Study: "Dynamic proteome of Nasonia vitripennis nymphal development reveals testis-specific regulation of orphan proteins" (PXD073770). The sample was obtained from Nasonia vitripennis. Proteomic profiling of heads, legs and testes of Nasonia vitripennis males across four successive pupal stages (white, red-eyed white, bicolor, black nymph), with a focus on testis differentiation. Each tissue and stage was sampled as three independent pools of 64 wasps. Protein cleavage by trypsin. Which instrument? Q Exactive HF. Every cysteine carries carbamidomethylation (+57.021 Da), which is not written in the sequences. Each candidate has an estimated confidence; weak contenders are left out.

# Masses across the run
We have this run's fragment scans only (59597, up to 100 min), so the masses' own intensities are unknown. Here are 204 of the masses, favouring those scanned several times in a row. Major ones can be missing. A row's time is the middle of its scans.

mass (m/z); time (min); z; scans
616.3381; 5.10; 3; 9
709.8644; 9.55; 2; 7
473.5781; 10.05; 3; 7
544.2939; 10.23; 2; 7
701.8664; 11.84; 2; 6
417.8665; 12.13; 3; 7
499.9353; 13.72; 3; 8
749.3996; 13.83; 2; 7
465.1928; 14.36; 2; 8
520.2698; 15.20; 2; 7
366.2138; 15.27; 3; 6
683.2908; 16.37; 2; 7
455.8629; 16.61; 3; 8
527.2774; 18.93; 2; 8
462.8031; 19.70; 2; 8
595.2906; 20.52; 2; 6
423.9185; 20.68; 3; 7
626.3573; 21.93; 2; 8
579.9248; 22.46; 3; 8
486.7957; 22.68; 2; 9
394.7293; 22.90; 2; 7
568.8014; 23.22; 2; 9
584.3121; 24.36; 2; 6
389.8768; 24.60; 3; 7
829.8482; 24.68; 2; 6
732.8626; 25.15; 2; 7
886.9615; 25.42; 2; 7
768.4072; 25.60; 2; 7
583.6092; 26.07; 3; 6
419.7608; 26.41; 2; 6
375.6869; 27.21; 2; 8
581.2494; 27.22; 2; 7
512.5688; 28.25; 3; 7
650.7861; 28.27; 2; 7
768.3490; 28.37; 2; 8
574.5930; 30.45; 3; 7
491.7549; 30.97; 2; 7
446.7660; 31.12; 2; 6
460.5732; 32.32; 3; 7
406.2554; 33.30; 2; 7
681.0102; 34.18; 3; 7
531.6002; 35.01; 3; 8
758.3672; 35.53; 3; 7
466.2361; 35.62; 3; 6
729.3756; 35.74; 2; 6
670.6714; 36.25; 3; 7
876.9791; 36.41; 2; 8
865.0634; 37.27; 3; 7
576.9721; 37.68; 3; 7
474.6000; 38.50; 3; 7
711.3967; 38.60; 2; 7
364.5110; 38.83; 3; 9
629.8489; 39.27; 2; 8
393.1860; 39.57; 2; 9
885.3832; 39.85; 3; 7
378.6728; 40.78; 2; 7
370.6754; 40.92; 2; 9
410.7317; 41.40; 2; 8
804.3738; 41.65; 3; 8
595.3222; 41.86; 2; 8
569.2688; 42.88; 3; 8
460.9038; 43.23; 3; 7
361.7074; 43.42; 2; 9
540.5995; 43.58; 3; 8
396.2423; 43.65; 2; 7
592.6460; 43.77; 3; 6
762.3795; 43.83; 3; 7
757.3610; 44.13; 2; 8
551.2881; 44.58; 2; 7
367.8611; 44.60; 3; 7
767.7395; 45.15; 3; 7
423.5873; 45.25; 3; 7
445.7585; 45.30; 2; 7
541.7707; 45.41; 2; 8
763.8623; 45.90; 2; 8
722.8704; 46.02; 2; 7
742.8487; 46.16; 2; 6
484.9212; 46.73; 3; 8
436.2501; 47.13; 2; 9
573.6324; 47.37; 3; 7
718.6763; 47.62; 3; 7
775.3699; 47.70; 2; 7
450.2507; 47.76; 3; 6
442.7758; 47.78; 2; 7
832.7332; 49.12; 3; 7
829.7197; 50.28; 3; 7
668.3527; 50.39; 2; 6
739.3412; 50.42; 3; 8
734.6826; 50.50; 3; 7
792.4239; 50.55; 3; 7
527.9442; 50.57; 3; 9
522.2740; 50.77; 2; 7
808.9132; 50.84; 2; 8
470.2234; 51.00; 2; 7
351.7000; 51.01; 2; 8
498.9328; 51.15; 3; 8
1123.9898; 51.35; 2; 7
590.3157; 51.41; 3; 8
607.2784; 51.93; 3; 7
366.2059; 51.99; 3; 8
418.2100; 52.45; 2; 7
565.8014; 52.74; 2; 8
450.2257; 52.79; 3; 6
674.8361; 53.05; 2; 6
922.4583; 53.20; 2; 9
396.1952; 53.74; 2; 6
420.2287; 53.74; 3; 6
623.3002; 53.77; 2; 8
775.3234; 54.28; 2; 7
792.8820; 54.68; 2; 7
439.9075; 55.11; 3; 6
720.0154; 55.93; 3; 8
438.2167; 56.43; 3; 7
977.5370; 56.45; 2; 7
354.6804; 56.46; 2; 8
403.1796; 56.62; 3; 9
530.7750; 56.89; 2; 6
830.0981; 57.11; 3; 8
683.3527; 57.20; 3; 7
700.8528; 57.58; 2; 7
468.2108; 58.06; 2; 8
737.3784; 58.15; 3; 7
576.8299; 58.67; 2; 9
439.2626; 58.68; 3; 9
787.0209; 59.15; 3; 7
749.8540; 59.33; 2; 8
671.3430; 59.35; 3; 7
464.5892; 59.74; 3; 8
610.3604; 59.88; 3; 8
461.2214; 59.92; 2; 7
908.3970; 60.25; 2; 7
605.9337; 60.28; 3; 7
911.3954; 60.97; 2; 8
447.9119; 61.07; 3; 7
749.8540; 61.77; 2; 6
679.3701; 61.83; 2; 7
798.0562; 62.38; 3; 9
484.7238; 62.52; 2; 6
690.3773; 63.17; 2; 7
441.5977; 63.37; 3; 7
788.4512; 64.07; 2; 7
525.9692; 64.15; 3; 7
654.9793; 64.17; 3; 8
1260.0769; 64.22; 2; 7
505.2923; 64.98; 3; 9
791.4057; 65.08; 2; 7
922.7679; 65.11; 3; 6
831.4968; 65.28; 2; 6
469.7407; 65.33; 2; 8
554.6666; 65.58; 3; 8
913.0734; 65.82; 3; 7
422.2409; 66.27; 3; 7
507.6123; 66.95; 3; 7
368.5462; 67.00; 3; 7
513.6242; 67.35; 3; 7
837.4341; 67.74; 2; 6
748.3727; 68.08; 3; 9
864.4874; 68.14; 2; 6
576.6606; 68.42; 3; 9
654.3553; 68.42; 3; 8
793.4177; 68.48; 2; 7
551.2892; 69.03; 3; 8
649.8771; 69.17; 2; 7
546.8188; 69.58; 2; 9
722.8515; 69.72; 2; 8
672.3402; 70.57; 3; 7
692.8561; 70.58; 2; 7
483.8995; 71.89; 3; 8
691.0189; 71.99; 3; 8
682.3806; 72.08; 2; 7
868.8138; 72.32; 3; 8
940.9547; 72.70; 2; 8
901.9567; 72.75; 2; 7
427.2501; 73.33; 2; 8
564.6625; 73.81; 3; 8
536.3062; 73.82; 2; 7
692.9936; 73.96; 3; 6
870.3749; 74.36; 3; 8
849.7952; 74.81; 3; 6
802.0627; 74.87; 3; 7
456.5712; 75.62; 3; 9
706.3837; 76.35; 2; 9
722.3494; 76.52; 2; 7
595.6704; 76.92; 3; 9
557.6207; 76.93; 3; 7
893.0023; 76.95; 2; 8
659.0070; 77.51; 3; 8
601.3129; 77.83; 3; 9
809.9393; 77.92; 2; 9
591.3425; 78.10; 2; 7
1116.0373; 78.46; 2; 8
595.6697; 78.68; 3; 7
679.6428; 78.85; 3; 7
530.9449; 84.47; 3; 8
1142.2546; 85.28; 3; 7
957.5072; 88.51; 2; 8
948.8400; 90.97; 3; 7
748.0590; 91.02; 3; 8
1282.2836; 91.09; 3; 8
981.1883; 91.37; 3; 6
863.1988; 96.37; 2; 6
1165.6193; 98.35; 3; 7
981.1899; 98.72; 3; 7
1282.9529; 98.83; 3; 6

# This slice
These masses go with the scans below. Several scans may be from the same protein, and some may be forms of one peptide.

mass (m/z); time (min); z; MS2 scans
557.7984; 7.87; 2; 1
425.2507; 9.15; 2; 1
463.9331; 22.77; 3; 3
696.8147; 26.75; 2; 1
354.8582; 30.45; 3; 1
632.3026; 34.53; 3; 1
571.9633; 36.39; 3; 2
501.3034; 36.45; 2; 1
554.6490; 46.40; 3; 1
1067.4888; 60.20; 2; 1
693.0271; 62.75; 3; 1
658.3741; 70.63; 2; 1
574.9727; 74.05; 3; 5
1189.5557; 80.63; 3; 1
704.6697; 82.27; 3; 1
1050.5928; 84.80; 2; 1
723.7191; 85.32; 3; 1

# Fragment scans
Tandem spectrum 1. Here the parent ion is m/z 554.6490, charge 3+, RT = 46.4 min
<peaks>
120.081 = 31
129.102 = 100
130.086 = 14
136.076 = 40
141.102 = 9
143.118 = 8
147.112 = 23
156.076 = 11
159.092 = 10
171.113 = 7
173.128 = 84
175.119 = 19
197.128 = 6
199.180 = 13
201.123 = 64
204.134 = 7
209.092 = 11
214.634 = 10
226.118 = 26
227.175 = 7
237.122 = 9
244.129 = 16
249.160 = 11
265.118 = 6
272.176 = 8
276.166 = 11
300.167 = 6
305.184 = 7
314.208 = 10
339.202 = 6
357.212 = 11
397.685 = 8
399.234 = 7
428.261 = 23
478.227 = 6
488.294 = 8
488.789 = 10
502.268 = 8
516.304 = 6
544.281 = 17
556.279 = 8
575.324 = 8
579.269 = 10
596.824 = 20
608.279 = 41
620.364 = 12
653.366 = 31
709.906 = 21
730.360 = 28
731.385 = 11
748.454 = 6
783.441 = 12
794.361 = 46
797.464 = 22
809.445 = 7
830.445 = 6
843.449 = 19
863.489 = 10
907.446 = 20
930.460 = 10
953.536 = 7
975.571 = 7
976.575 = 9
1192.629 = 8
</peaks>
Peptide candidates:
1) DKILSEIDKTTISAK | 0.99
Matched peaks: y1-H2O 129.102, y1-NH3 130.086, y1 147.112, y2-NH3 201.123, b2-H2O 226.118, b2 244.129, y3 305.184, int ILS 314.208, b3-H2O 339.202, b3 357.212, y9²⁺ 488.789, y14³⁺ 516.304, y11²⁺ 596.824, y6 620.364, y12²⁺ 653.366, y13²⁺ 709.906, y7 748.454, y8 863.489, y9 976.575, y11 1192.629

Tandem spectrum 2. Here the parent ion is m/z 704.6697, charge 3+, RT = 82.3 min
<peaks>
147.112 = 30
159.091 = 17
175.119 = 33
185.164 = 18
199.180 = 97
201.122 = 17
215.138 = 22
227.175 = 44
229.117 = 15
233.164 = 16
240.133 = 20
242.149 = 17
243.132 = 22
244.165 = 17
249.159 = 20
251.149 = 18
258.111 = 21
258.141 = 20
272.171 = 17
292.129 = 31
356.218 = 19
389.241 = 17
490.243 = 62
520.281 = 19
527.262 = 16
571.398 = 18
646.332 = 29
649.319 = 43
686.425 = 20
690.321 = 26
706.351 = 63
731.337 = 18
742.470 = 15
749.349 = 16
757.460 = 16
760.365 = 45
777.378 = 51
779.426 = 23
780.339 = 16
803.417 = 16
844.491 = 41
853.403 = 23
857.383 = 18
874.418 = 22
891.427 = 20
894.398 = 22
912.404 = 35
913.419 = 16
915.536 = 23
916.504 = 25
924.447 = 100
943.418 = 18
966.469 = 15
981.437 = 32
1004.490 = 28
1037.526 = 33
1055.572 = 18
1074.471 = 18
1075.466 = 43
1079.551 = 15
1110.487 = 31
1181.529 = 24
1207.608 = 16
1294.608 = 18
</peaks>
Peptide candidates:
1) EKYQEAYYIFQEMIEK | 0.99
Matched peaks: y1 147.112, b2-H2O 240.133, b2 258.141, y3 389.241, y4 520.281, y5 649.319, b6-H2O 731.337, b6 749.349, y6 777.378, b7-H2O 894.398, b7 912.404, y7 924.447, y8 1037.526, b8 1075.466

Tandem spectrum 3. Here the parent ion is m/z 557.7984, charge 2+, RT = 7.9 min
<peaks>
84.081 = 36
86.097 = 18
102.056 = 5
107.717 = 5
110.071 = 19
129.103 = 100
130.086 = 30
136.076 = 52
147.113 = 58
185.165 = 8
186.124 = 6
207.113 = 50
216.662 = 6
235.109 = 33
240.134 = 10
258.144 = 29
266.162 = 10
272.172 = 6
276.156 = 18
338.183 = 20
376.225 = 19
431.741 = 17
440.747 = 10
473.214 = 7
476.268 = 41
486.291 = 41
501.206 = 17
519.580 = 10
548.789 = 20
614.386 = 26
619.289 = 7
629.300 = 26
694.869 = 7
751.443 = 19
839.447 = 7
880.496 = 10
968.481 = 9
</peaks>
Peptide candidates:
1) YAEHKPIEK | 0.99
Matched peaks: Imm-K-NH3 84.081, Imm-L/I 86.097, Imm-E 102.056, Imm-H 110.071, y1-H2O 129.103, y1-NH3 130.086, Imm-Y 136.076, y1 147.113, a2 207.113, b2 235.109, y2-H2O 258.144, int HK 266.162, y2 276.156, y6²⁺ 376.225, y7-H2O²⁺ 431.741, y7²⁺ 440.747, a4 473.214, y8²⁺ 476.268, y4 486.291, b4 501.206, parent-H2O²⁺ 548.789, y5 614.386, b5 629.300, y6 751.443, b7 839.447, y7 880.496, b8 968.481

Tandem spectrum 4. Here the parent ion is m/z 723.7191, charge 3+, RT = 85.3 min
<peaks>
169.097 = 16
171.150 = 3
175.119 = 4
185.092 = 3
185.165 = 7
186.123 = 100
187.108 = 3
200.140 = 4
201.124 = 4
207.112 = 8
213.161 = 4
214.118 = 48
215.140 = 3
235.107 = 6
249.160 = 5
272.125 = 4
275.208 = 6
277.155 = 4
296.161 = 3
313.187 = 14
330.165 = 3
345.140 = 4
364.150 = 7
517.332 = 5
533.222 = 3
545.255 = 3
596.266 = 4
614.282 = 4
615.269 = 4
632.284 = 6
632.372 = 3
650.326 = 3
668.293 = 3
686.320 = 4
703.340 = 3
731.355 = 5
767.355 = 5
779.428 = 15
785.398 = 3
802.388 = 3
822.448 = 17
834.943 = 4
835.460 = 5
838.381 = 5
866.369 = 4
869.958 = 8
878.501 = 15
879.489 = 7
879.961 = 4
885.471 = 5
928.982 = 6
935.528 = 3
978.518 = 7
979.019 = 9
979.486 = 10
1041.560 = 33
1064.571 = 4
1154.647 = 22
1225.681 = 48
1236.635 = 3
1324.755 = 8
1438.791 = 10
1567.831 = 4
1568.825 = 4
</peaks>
Peptide candidates:
1) NVVSTTENVAIYVFDEIKK | 0.99
Matched peaks: int VS-H2O 169.097, a2 186.123, int VS 187.108, b2 214.118, int IY-CO 249.160, y2 275.208, int IY 277.155, b3-NH3 296.161, b3 313.187, int TEN 345.140, y4 517.332, b7 731.355, y6 779.428, y14²⁺ 834.943, y7 878.501, y15²⁺ 885.471, y16²⁺ 928.982, y17²⁺ 978.518, y17²⁺+i 979.019, y8 1041.560, y9 1154.647, y10 1225.681, y11 1324.755, y12 1438.791, y13 1567.831, y13+i 1568.825

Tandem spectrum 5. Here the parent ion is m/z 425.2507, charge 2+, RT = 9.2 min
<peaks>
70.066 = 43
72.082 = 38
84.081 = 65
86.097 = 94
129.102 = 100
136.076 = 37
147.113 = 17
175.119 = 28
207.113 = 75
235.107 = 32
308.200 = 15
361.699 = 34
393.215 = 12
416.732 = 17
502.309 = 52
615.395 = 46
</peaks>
Peptide candidates:
1) AYIAQRK | 0.65
Matched peaks: Imm-K-NH3 84.081, Imm-L/I 86.097, y1-H2O 129.102, Imm-Y 136.076, y1 147.113, a2 207.113, b2 235.107, y5²⁺ 308.200, parent-NH3²⁺ 416.732, y4 502.309, y5 615.395

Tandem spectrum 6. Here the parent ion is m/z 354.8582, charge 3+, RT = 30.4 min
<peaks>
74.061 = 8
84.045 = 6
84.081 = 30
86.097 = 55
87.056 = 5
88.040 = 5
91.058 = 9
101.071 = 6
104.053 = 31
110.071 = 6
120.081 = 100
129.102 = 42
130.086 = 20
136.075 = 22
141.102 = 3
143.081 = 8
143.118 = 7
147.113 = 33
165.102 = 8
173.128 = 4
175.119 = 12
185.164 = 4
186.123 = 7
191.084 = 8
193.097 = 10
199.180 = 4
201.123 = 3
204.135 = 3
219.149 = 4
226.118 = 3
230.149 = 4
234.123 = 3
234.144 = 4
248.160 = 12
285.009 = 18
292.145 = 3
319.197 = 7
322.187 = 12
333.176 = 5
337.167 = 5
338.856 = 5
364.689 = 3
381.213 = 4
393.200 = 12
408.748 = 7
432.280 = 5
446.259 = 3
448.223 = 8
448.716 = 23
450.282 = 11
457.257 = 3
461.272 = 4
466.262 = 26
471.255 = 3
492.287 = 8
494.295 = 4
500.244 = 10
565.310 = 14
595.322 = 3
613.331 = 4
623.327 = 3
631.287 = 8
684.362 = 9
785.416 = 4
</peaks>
Peptide candidates:
1) MDRLDLATK | 0.99
Matched peaks: y1²⁺ 74.061, Imm-K-NH3 84.081, Imm-L/I 86.097, Imm-D 88.040, Imm-M 104.053, y1-H2O 129.102, y1-NH3 130.086, y1 147.113, y2-H2O 230.149, y2 248.160, y3 319.197, y6-NH3²⁺ 322.187, y7²⁺ 408.748, y4 432.280, y8-H2O²⁺ 457.257, y8²⁺ 466.262, int DRLD 500.244, b5 631.287

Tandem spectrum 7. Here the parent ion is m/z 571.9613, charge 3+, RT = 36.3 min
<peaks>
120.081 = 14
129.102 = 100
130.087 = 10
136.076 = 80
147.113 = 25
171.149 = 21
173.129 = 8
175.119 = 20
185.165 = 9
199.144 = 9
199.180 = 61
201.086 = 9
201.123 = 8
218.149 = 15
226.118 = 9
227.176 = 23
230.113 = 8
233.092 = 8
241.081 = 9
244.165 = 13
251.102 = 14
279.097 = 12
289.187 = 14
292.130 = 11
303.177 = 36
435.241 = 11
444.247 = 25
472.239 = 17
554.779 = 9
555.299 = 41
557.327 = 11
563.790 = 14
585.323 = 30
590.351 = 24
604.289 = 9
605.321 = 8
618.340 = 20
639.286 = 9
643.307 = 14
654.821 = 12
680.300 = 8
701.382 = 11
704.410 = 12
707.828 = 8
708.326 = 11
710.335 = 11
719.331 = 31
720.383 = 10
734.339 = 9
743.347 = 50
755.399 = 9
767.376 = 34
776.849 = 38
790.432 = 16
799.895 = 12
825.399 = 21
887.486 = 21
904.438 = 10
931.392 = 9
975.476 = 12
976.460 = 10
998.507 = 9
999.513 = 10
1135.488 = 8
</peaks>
Peptide candidates:
1) LLAEYFAHPDHRDK with an M+2 precursor | 0.99
Matched peaks: Imm-F 120.081, y1-H2O 129.102, y1-NH3 130.087, Imm-Y 136.076, y1 147.113, a2 199.180, b2 227.176, y4 555.299, y10²⁺ 643.307, y11²⁺ 707.828, y11²⁺+i 708.326, y12-H2O²⁺ 734.339, y12²⁺ 743.347, y6 767.376, y13²⁺ 799.895, y7 904.438, y8 975.476

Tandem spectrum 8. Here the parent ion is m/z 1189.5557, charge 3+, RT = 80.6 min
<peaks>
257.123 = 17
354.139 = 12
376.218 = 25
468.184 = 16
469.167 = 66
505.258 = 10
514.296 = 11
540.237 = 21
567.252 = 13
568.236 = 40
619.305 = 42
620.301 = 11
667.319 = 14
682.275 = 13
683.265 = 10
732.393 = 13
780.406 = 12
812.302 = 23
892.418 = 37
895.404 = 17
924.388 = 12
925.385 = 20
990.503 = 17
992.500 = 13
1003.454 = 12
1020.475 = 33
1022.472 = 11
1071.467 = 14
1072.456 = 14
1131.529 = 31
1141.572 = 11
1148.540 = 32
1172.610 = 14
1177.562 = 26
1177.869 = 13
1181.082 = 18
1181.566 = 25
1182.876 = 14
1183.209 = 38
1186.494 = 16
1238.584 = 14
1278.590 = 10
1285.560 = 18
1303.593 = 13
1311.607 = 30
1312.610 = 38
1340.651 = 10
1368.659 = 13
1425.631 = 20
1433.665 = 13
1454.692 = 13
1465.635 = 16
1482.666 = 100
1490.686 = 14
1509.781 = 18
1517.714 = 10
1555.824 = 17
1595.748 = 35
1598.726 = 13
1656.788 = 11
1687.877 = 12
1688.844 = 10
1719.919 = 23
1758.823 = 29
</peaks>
Peptide candidates:
1) QQNDVDELFDVKNNFYIGNYQQCINETQK with an M+2 precursor | 0.95
Matched peaks: b2 257.123, b3-NH3 354.139, y3 376.218, b4-H2O 468.184, b4-NH3 469.167, y4 505.258, b5-H2O 567.252, b5-NH3 568.236, y5 619.305, b6-H2O 682.275, b6-NH3 683.265, y6 732.393, b7-NH3 812.302, y7 892.418, b15-NH3²⁺ 895.404, b8-H2O 924.388, b8-NH3 925.385, y8-NH3 1003.454, y8 1020.475, b9-H2O 1071.467, b9-NH3 1072.456, y18²⁺ 1131.529, y9 1148.540, y19²⁺ 1181.082, parent-H2O³⁺ 1182.876, parent-NH3³⁺ 1183.209, b10-H2O 1186.494, y20²⁺ 1238.584, b11-H2O 1285.560, b11 1303.593, y10 1311.607, y10+i 1312.610, y22²⁺ 1368.659, y11 1425.631, y12-NH3 1465.635, y12 1482.666, y24²⁺ 1490.686, y13 1595.748, y14 1758.823

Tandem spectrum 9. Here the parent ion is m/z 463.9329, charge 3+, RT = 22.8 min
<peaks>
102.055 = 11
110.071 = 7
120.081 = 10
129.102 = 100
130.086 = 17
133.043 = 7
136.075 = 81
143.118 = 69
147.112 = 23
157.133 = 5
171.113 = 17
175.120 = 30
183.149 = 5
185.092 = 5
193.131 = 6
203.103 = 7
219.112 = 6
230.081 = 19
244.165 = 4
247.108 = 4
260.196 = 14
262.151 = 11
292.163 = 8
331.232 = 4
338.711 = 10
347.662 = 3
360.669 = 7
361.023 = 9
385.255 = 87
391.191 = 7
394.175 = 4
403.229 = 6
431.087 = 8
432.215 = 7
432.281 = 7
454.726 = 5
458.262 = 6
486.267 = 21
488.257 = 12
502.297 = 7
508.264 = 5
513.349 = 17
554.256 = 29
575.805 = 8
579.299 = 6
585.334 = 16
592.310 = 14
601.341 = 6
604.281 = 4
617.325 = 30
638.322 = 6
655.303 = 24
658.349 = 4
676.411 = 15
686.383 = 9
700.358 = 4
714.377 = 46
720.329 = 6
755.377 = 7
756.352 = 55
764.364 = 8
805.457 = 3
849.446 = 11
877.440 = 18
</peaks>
Peptide candidates: no confident match

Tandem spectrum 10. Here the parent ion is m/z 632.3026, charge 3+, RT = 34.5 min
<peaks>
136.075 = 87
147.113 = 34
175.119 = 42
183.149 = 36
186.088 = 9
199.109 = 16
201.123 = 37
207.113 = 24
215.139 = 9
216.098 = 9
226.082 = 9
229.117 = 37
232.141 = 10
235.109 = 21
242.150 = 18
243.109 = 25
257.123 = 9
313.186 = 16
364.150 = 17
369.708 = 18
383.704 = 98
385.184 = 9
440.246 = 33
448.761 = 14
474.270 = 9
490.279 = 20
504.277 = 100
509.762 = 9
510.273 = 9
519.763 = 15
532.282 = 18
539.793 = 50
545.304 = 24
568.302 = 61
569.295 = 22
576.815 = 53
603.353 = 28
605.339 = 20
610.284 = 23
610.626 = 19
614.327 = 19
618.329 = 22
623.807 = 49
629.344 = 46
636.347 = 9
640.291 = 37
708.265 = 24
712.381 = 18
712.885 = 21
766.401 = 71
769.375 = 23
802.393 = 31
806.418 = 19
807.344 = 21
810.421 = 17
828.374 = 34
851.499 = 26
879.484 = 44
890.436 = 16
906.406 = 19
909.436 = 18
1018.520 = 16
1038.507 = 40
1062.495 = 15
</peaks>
Peptide candidates:
1) VEEPSKYGVVVCNDDGK | 0.99
Matched peaks: Imm-Y 136.075, y1 147.113, a2 201.123, b2 229.117, y6 708.265, y14²⁺ 769.375, y7 807.344, b8 890.436, y8 906.406, y10 1062.495

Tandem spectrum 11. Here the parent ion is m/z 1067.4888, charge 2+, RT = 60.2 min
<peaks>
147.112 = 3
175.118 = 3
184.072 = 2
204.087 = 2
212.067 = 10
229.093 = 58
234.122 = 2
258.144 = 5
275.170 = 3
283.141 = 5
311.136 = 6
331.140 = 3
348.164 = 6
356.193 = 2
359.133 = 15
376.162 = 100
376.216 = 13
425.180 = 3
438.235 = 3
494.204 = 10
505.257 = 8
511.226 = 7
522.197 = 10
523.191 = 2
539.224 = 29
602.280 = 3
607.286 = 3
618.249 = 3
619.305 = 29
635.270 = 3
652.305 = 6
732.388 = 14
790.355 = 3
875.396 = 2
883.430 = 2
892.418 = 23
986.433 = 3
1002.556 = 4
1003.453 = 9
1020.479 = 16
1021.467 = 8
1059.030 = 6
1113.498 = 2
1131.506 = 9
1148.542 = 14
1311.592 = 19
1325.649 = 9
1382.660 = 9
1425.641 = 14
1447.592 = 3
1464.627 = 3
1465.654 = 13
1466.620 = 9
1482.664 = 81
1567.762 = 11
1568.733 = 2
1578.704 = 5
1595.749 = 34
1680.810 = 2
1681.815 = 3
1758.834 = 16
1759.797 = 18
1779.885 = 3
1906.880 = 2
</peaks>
Peptide candidates:
1) NNFYIGNYQQCINETQK | 0.99
Matched peaks: y1 147.112, b2-NH3 212.067, b2 229.093, y2-NH3 258.144, y2 275.170, int FY 311.136, a3 348.164, b3-NH3 359.133, b3 376.162, y3 376.216, int NFY 425.180, y4 505.257, a4 511.226, b4-NH3 522.197, b4 539.224, y5-NH3 602.280, y5 619.305, b5 652.305, y6 732.388, y7-NH3 875.396, y7 892.418, b8 986.433, y8-NH3 1003.453, y8 1020.479, y9-NH3 1131.506, y9 1148.542, y10 1311.592, y11 1425.641, y12-NH3 1465.654, y12 1482.664, y13-NH3 1578.704, y13 1595.749, y14 1758.834

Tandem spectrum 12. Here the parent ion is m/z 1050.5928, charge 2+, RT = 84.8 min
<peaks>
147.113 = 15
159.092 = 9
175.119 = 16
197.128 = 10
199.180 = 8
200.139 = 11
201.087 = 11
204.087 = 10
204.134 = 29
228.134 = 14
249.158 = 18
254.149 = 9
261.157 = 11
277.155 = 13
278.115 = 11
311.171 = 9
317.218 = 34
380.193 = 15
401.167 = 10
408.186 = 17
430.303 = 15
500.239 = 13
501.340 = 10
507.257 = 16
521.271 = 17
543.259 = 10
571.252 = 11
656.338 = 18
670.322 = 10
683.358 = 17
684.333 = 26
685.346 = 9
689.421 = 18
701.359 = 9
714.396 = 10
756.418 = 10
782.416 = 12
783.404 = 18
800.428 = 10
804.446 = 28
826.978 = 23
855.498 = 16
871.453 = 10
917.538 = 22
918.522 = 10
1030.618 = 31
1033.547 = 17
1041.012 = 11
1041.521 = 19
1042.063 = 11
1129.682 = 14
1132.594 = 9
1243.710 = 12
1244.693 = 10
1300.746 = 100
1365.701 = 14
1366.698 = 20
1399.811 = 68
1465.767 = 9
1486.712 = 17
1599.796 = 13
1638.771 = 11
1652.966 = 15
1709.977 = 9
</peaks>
Peptide candidates:
1) LYNGPGVVGNVLIDSTAIIGK | 0.99
Matched peaks: y1 147.113, y2 204.134, a2 249.158, int PGV 254.149, b2 277.155, int YN 278.115, int GPGV 311.171, y3 317.218, y4 430.303, y5 501.340, b7-H2O 683.358, b7-NH3 684.333, y7 689.421, b7 701.359, b8-H2O 782.416, b8-NH3 783.404, b8 800.428, y8 804.446, y17²⁺ 826.978, y18²⁺ 855.498, y9 917.538, y10 1030.618, parent-NH3²⁺ 1042.063, y11 1129.682, y12 1243.710, y13 1300.746, y14 1399.811, y17 1652.966, y18 1709.977

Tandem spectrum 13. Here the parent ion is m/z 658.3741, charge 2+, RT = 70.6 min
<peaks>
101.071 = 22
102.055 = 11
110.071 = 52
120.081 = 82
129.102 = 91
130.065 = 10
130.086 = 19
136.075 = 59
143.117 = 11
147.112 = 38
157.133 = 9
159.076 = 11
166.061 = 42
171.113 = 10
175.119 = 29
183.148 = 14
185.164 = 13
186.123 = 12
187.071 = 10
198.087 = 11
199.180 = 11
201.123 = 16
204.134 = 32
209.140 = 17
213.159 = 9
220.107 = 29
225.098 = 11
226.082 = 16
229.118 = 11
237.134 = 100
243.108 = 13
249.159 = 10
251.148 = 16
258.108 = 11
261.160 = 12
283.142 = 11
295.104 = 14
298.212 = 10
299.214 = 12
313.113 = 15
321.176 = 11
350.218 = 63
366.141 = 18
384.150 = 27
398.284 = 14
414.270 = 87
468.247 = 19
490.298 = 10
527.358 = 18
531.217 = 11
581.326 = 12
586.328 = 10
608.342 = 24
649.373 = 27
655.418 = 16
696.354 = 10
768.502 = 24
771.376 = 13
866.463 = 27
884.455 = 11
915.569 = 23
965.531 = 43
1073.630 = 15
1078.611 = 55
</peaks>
Peptide candidates:
1) QNSAFIQLPIGK | 0.99
Matched peaks: a1 101.071, Imm-F 120.081, y1-H2O 129.102, y1-NH3 130.086, y1 147.112, y2-H2O 186.123, y2 204.134, b2-H2O 225.098, b2-NH3 226.082, b2 243.108, b3-NH3 313.113, b4-NH3 384.150, y4 414.270, y5 527.358, b5-NH3 531.217, parent-H2O²⁺ 649.373, y6 655.418, y7 768.502, b7-H2O 771.376, b8-H2O 884.455, y8 915.569, y10 1073.630
Likely interfering peptide: VHLVGIDIFSSK, charge 2, m/z 657.87; its peaks: b2 237.134, y3 321.176, b3 350.218, y4 468.247, y5 581.326, y6 696.354, y8 866.463, y9 965.531, y10 1078.611

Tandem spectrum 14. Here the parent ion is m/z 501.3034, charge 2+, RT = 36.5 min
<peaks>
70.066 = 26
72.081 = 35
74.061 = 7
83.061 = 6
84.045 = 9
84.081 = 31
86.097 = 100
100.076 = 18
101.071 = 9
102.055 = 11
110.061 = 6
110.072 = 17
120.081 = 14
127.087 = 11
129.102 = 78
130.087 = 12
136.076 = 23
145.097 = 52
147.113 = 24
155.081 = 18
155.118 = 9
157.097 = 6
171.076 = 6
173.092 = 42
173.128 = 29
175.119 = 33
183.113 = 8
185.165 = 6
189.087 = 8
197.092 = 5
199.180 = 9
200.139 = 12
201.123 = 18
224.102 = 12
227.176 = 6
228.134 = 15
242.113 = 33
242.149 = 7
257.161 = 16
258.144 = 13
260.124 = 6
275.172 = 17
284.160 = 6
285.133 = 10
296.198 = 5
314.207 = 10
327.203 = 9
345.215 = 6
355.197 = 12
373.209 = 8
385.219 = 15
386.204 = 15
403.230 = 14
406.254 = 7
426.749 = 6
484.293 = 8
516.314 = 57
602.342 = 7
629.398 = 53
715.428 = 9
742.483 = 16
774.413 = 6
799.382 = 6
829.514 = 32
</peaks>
Peptide candidates:
1) ATSLILQQK | 0.99
Matched peaks: Imm-T 74.061, Imm-Q-NH3 84.045, Imm-K-NH3 84.081, Imm-L/I 86.097, Imm-Q 101.071, y1-H2O 129.102, y1-NH3 130.087, a2 145.097, y1 147.113, b2-H2O 155.081, int TS-H2O 171.076, b2 173.092, int SL-CO 173.128, int SL-H2O 183.113, int TS 189.087, int LI-CO 199.180, int SL 201.123, int LI 227.176, b3-H2O 242.113, int LQ 242.149, y2-H2O 257.161, y2-NH3 258.144, b3 260.124, y2 275.172, int SLI-H2O 296.198, int SLI 314.207, a4 345.215, b4-H2O 355.197, b4 373.209, y3-H2O 385.219, y3-NH3 386.204, y3 403.230, y7-H2O²⁺ 406.254, y4 516.314, y5 629.398, y6 742.483, y7 829.514

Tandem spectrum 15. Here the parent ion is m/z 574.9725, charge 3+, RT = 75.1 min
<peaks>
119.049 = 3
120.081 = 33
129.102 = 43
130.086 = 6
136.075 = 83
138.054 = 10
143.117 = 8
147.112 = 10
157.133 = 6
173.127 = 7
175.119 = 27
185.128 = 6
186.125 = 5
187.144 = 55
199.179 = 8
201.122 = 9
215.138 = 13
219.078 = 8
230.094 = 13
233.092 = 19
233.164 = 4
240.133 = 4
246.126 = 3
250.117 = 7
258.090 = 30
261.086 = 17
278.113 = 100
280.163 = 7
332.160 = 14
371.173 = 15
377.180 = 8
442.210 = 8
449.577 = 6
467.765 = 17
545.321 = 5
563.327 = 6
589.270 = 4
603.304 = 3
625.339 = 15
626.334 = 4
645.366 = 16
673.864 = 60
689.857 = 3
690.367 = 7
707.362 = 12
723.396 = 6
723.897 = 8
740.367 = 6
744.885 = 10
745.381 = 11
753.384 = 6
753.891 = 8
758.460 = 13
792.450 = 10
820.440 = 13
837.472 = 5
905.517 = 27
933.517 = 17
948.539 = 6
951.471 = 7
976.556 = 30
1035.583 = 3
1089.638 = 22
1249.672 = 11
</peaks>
Peptide candidates:
1) YNVPCLAFINKLDR | 0.99
Matched peaks: Imm-F 120.081, Imm-Y 136.075, int LA-CO 157.133, y1 175.119, int LA 185.128, int PC-CO 230.094, a2 250.117, int PC 258.090, b2-NH3 261.086, b2 278.113, int PCL 371.173, b3 377.180, int PCLA 442.210, y11³⁺ 449.577, y9²⁺ 545.321, y10²⁺ 625.339, y5 645.366, y11²⁺ 673.864, y12²⁺ 723.396, y12²⁺+i 723.897, y7 905.517, y8 976.556, y9 1089.638, y10 1249.672

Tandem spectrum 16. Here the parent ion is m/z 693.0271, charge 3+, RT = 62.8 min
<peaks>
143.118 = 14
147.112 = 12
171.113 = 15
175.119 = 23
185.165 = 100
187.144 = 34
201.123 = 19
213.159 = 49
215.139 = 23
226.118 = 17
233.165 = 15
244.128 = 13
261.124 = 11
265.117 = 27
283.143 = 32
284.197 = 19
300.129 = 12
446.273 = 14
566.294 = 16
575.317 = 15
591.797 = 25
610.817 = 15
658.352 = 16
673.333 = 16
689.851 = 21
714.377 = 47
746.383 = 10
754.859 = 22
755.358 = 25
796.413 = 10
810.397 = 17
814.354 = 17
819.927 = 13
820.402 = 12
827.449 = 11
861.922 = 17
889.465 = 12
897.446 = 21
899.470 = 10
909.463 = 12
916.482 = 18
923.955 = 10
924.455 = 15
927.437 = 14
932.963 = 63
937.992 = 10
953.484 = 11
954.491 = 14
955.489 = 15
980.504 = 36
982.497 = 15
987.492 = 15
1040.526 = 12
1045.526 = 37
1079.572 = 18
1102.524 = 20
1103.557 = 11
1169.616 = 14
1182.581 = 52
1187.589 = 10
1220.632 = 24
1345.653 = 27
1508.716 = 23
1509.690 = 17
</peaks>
Peptide candidates:
1) IVAATIYYHENNLESALR | 0.99
Matched peaks: int VA-CO 143.118, int VA 171.113, y1 175.119, a2 185.165, int TI-CO 187.144, b2 213.159, int TI 215.139, int AAT-H2O 226.118, int AAT 244.128, b3 284.197, y4 446.273, y5 575.317, y10²⁺ 591.797, y11²⁺ 673.333, y12²⁺ 754.859, y12²⁺+i 755.358, y14²⁺ 861.922, y15²⁺ 897.446, y8 916.482, y16-H2O²⁺ 923.955, y16-NH3²⁺ 924.455, y16²⁺ 932.963, y17²⁺ 982.497, y9 1045.526, y10 1182.581, y11 1345.653, y12 1508.716

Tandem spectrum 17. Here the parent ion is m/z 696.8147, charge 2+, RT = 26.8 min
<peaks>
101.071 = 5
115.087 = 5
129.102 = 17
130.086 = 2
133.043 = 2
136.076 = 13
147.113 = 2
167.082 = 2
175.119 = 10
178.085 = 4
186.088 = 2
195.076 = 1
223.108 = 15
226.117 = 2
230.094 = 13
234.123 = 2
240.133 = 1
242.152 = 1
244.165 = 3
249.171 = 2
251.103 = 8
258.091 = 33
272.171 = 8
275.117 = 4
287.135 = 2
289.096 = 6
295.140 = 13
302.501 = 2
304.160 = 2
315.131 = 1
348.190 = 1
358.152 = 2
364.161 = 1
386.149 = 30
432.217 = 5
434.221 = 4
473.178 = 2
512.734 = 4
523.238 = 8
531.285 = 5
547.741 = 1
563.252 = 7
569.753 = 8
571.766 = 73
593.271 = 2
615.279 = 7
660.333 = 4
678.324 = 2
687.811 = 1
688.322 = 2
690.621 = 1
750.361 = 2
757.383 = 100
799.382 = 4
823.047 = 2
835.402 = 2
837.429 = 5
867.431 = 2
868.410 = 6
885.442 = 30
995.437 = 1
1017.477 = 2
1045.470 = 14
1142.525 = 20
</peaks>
Peptide candidates:
1) YSPCQPEVQER | 0.99
Matched peaks: Imm-Q 101.071, Imm-C(cam) 133.043, Imm-Y 136.076, y1 175.119, a2 223.108, int QP 226.117, int PC-CO 230.094, b2 251.103, int PC 258.091, y2-NH3 287.135, int CQ 289.096, y2 304.160, int PCQ 386.149, y3 432.217, y7-H2O²⁺ 434.221, int SPCQ 473.178, y8²⁺ 523.238, y4 531.285, y9-NH3²⁺ 563.252, y9²⁺ 571.766, y10²⁺ 615.279, y5 660.333, parent-H2O²⁺ 687.811, y6 757.383, y7-H2O 867.431, y7-NH3 868.410, y7 885.442, y8 1045.470, y9 1142.525

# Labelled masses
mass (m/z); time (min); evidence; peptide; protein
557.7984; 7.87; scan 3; YAEHKPIEK; Elongation factor G, mitochondrial (A0A7M7G4M5)
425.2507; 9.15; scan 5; AYIAQRK (uncertain); Coatomer subunit epsilon (A0A7M7LJG4), if the peptide is right
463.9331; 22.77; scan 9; unknown; -
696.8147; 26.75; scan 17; YSPCQPEVQER; Elongation factor G, mitochondrial (A0A7M7G4M5)
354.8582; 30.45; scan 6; MDRLDLATK; Coatomer subunit epsilon (A0A7M7LJG4)
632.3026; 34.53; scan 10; VEEPSKYGVVVCNDDGK; mannose-1-phosphate guanylyltransferase (A0A7M7GA95)
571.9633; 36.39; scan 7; LLAEYFAHPDHRDK with an M+2 precursor; Coatomer subunit epsilon (A0A7M7LJG4)
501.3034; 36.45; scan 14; ATSLILQQK; Coatomer subunit epsilon (A0A7M7LJG4)
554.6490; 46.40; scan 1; DKILSEIDKTTISAK; Coatomer subunit epsilon (A0A7M7LJG4)
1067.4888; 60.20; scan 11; NNFYIGNYQQCINETQK; Coatomer subunit epsilon (A0A7M7LJG4)
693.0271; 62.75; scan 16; IVAATIYYHENNLESALR; Coatomer subunit epsilon (A0A7M7LJG4)
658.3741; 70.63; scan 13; QNSAFIQLPIGK; Elongation factor G, mitochondrial (A0A7M7G4M5)
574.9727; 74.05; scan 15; YNVPCLAFINKLDR; Elongation factor G, mitochondrial (A0A7M7G4M5)
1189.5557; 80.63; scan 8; QQNDVDELFDVKNNFYIGNYQQCINETQK with an M+2 precursor; Coatomer subunit epsilon (A0A7M7LJG4)
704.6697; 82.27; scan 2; EKYQEAYYIFQEMIEK; Coatomer subunit epsilon (A0A7M7LJG4)
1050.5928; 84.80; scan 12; LYNGPGVVGNVLIDSTAIIGK; mannose-1-phosphate guanylyltransferase (A0A7M7GA95)
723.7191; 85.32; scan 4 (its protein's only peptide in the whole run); NVVSTTENVAIYVFDEIKK; 6-pyruvoyl tetrahydrobiopterin synthase (A0A7M7G785) (rests on one peptide)

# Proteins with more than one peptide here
- Scans 1, 2, 6, 7, 8, 11, 14 and 16: 8 peptides of Coatomer subunit epsilon (100113719, A0A7M7LJG4). These scans cover residues 4-32, 78-104, 112-129, 150-158, 187-202 and 214-222 of its 301 residues. Scan 5 may belong here too.
- Scans 3, 13, 15 and 17: 4 peptides of Elongation factor G, mitochondrial (100119401, A0A7M7G4M5). These scans cover residues 37-45, 165-178, 196-207 and 719-729 of its 748 residues.
- Scans 10 and 12: 2 peptides of mannose-1-phosphate guanylyltransferase (A0A7M7GA95). These scans cover residues 148-164 and 253-273 of its 369 residues.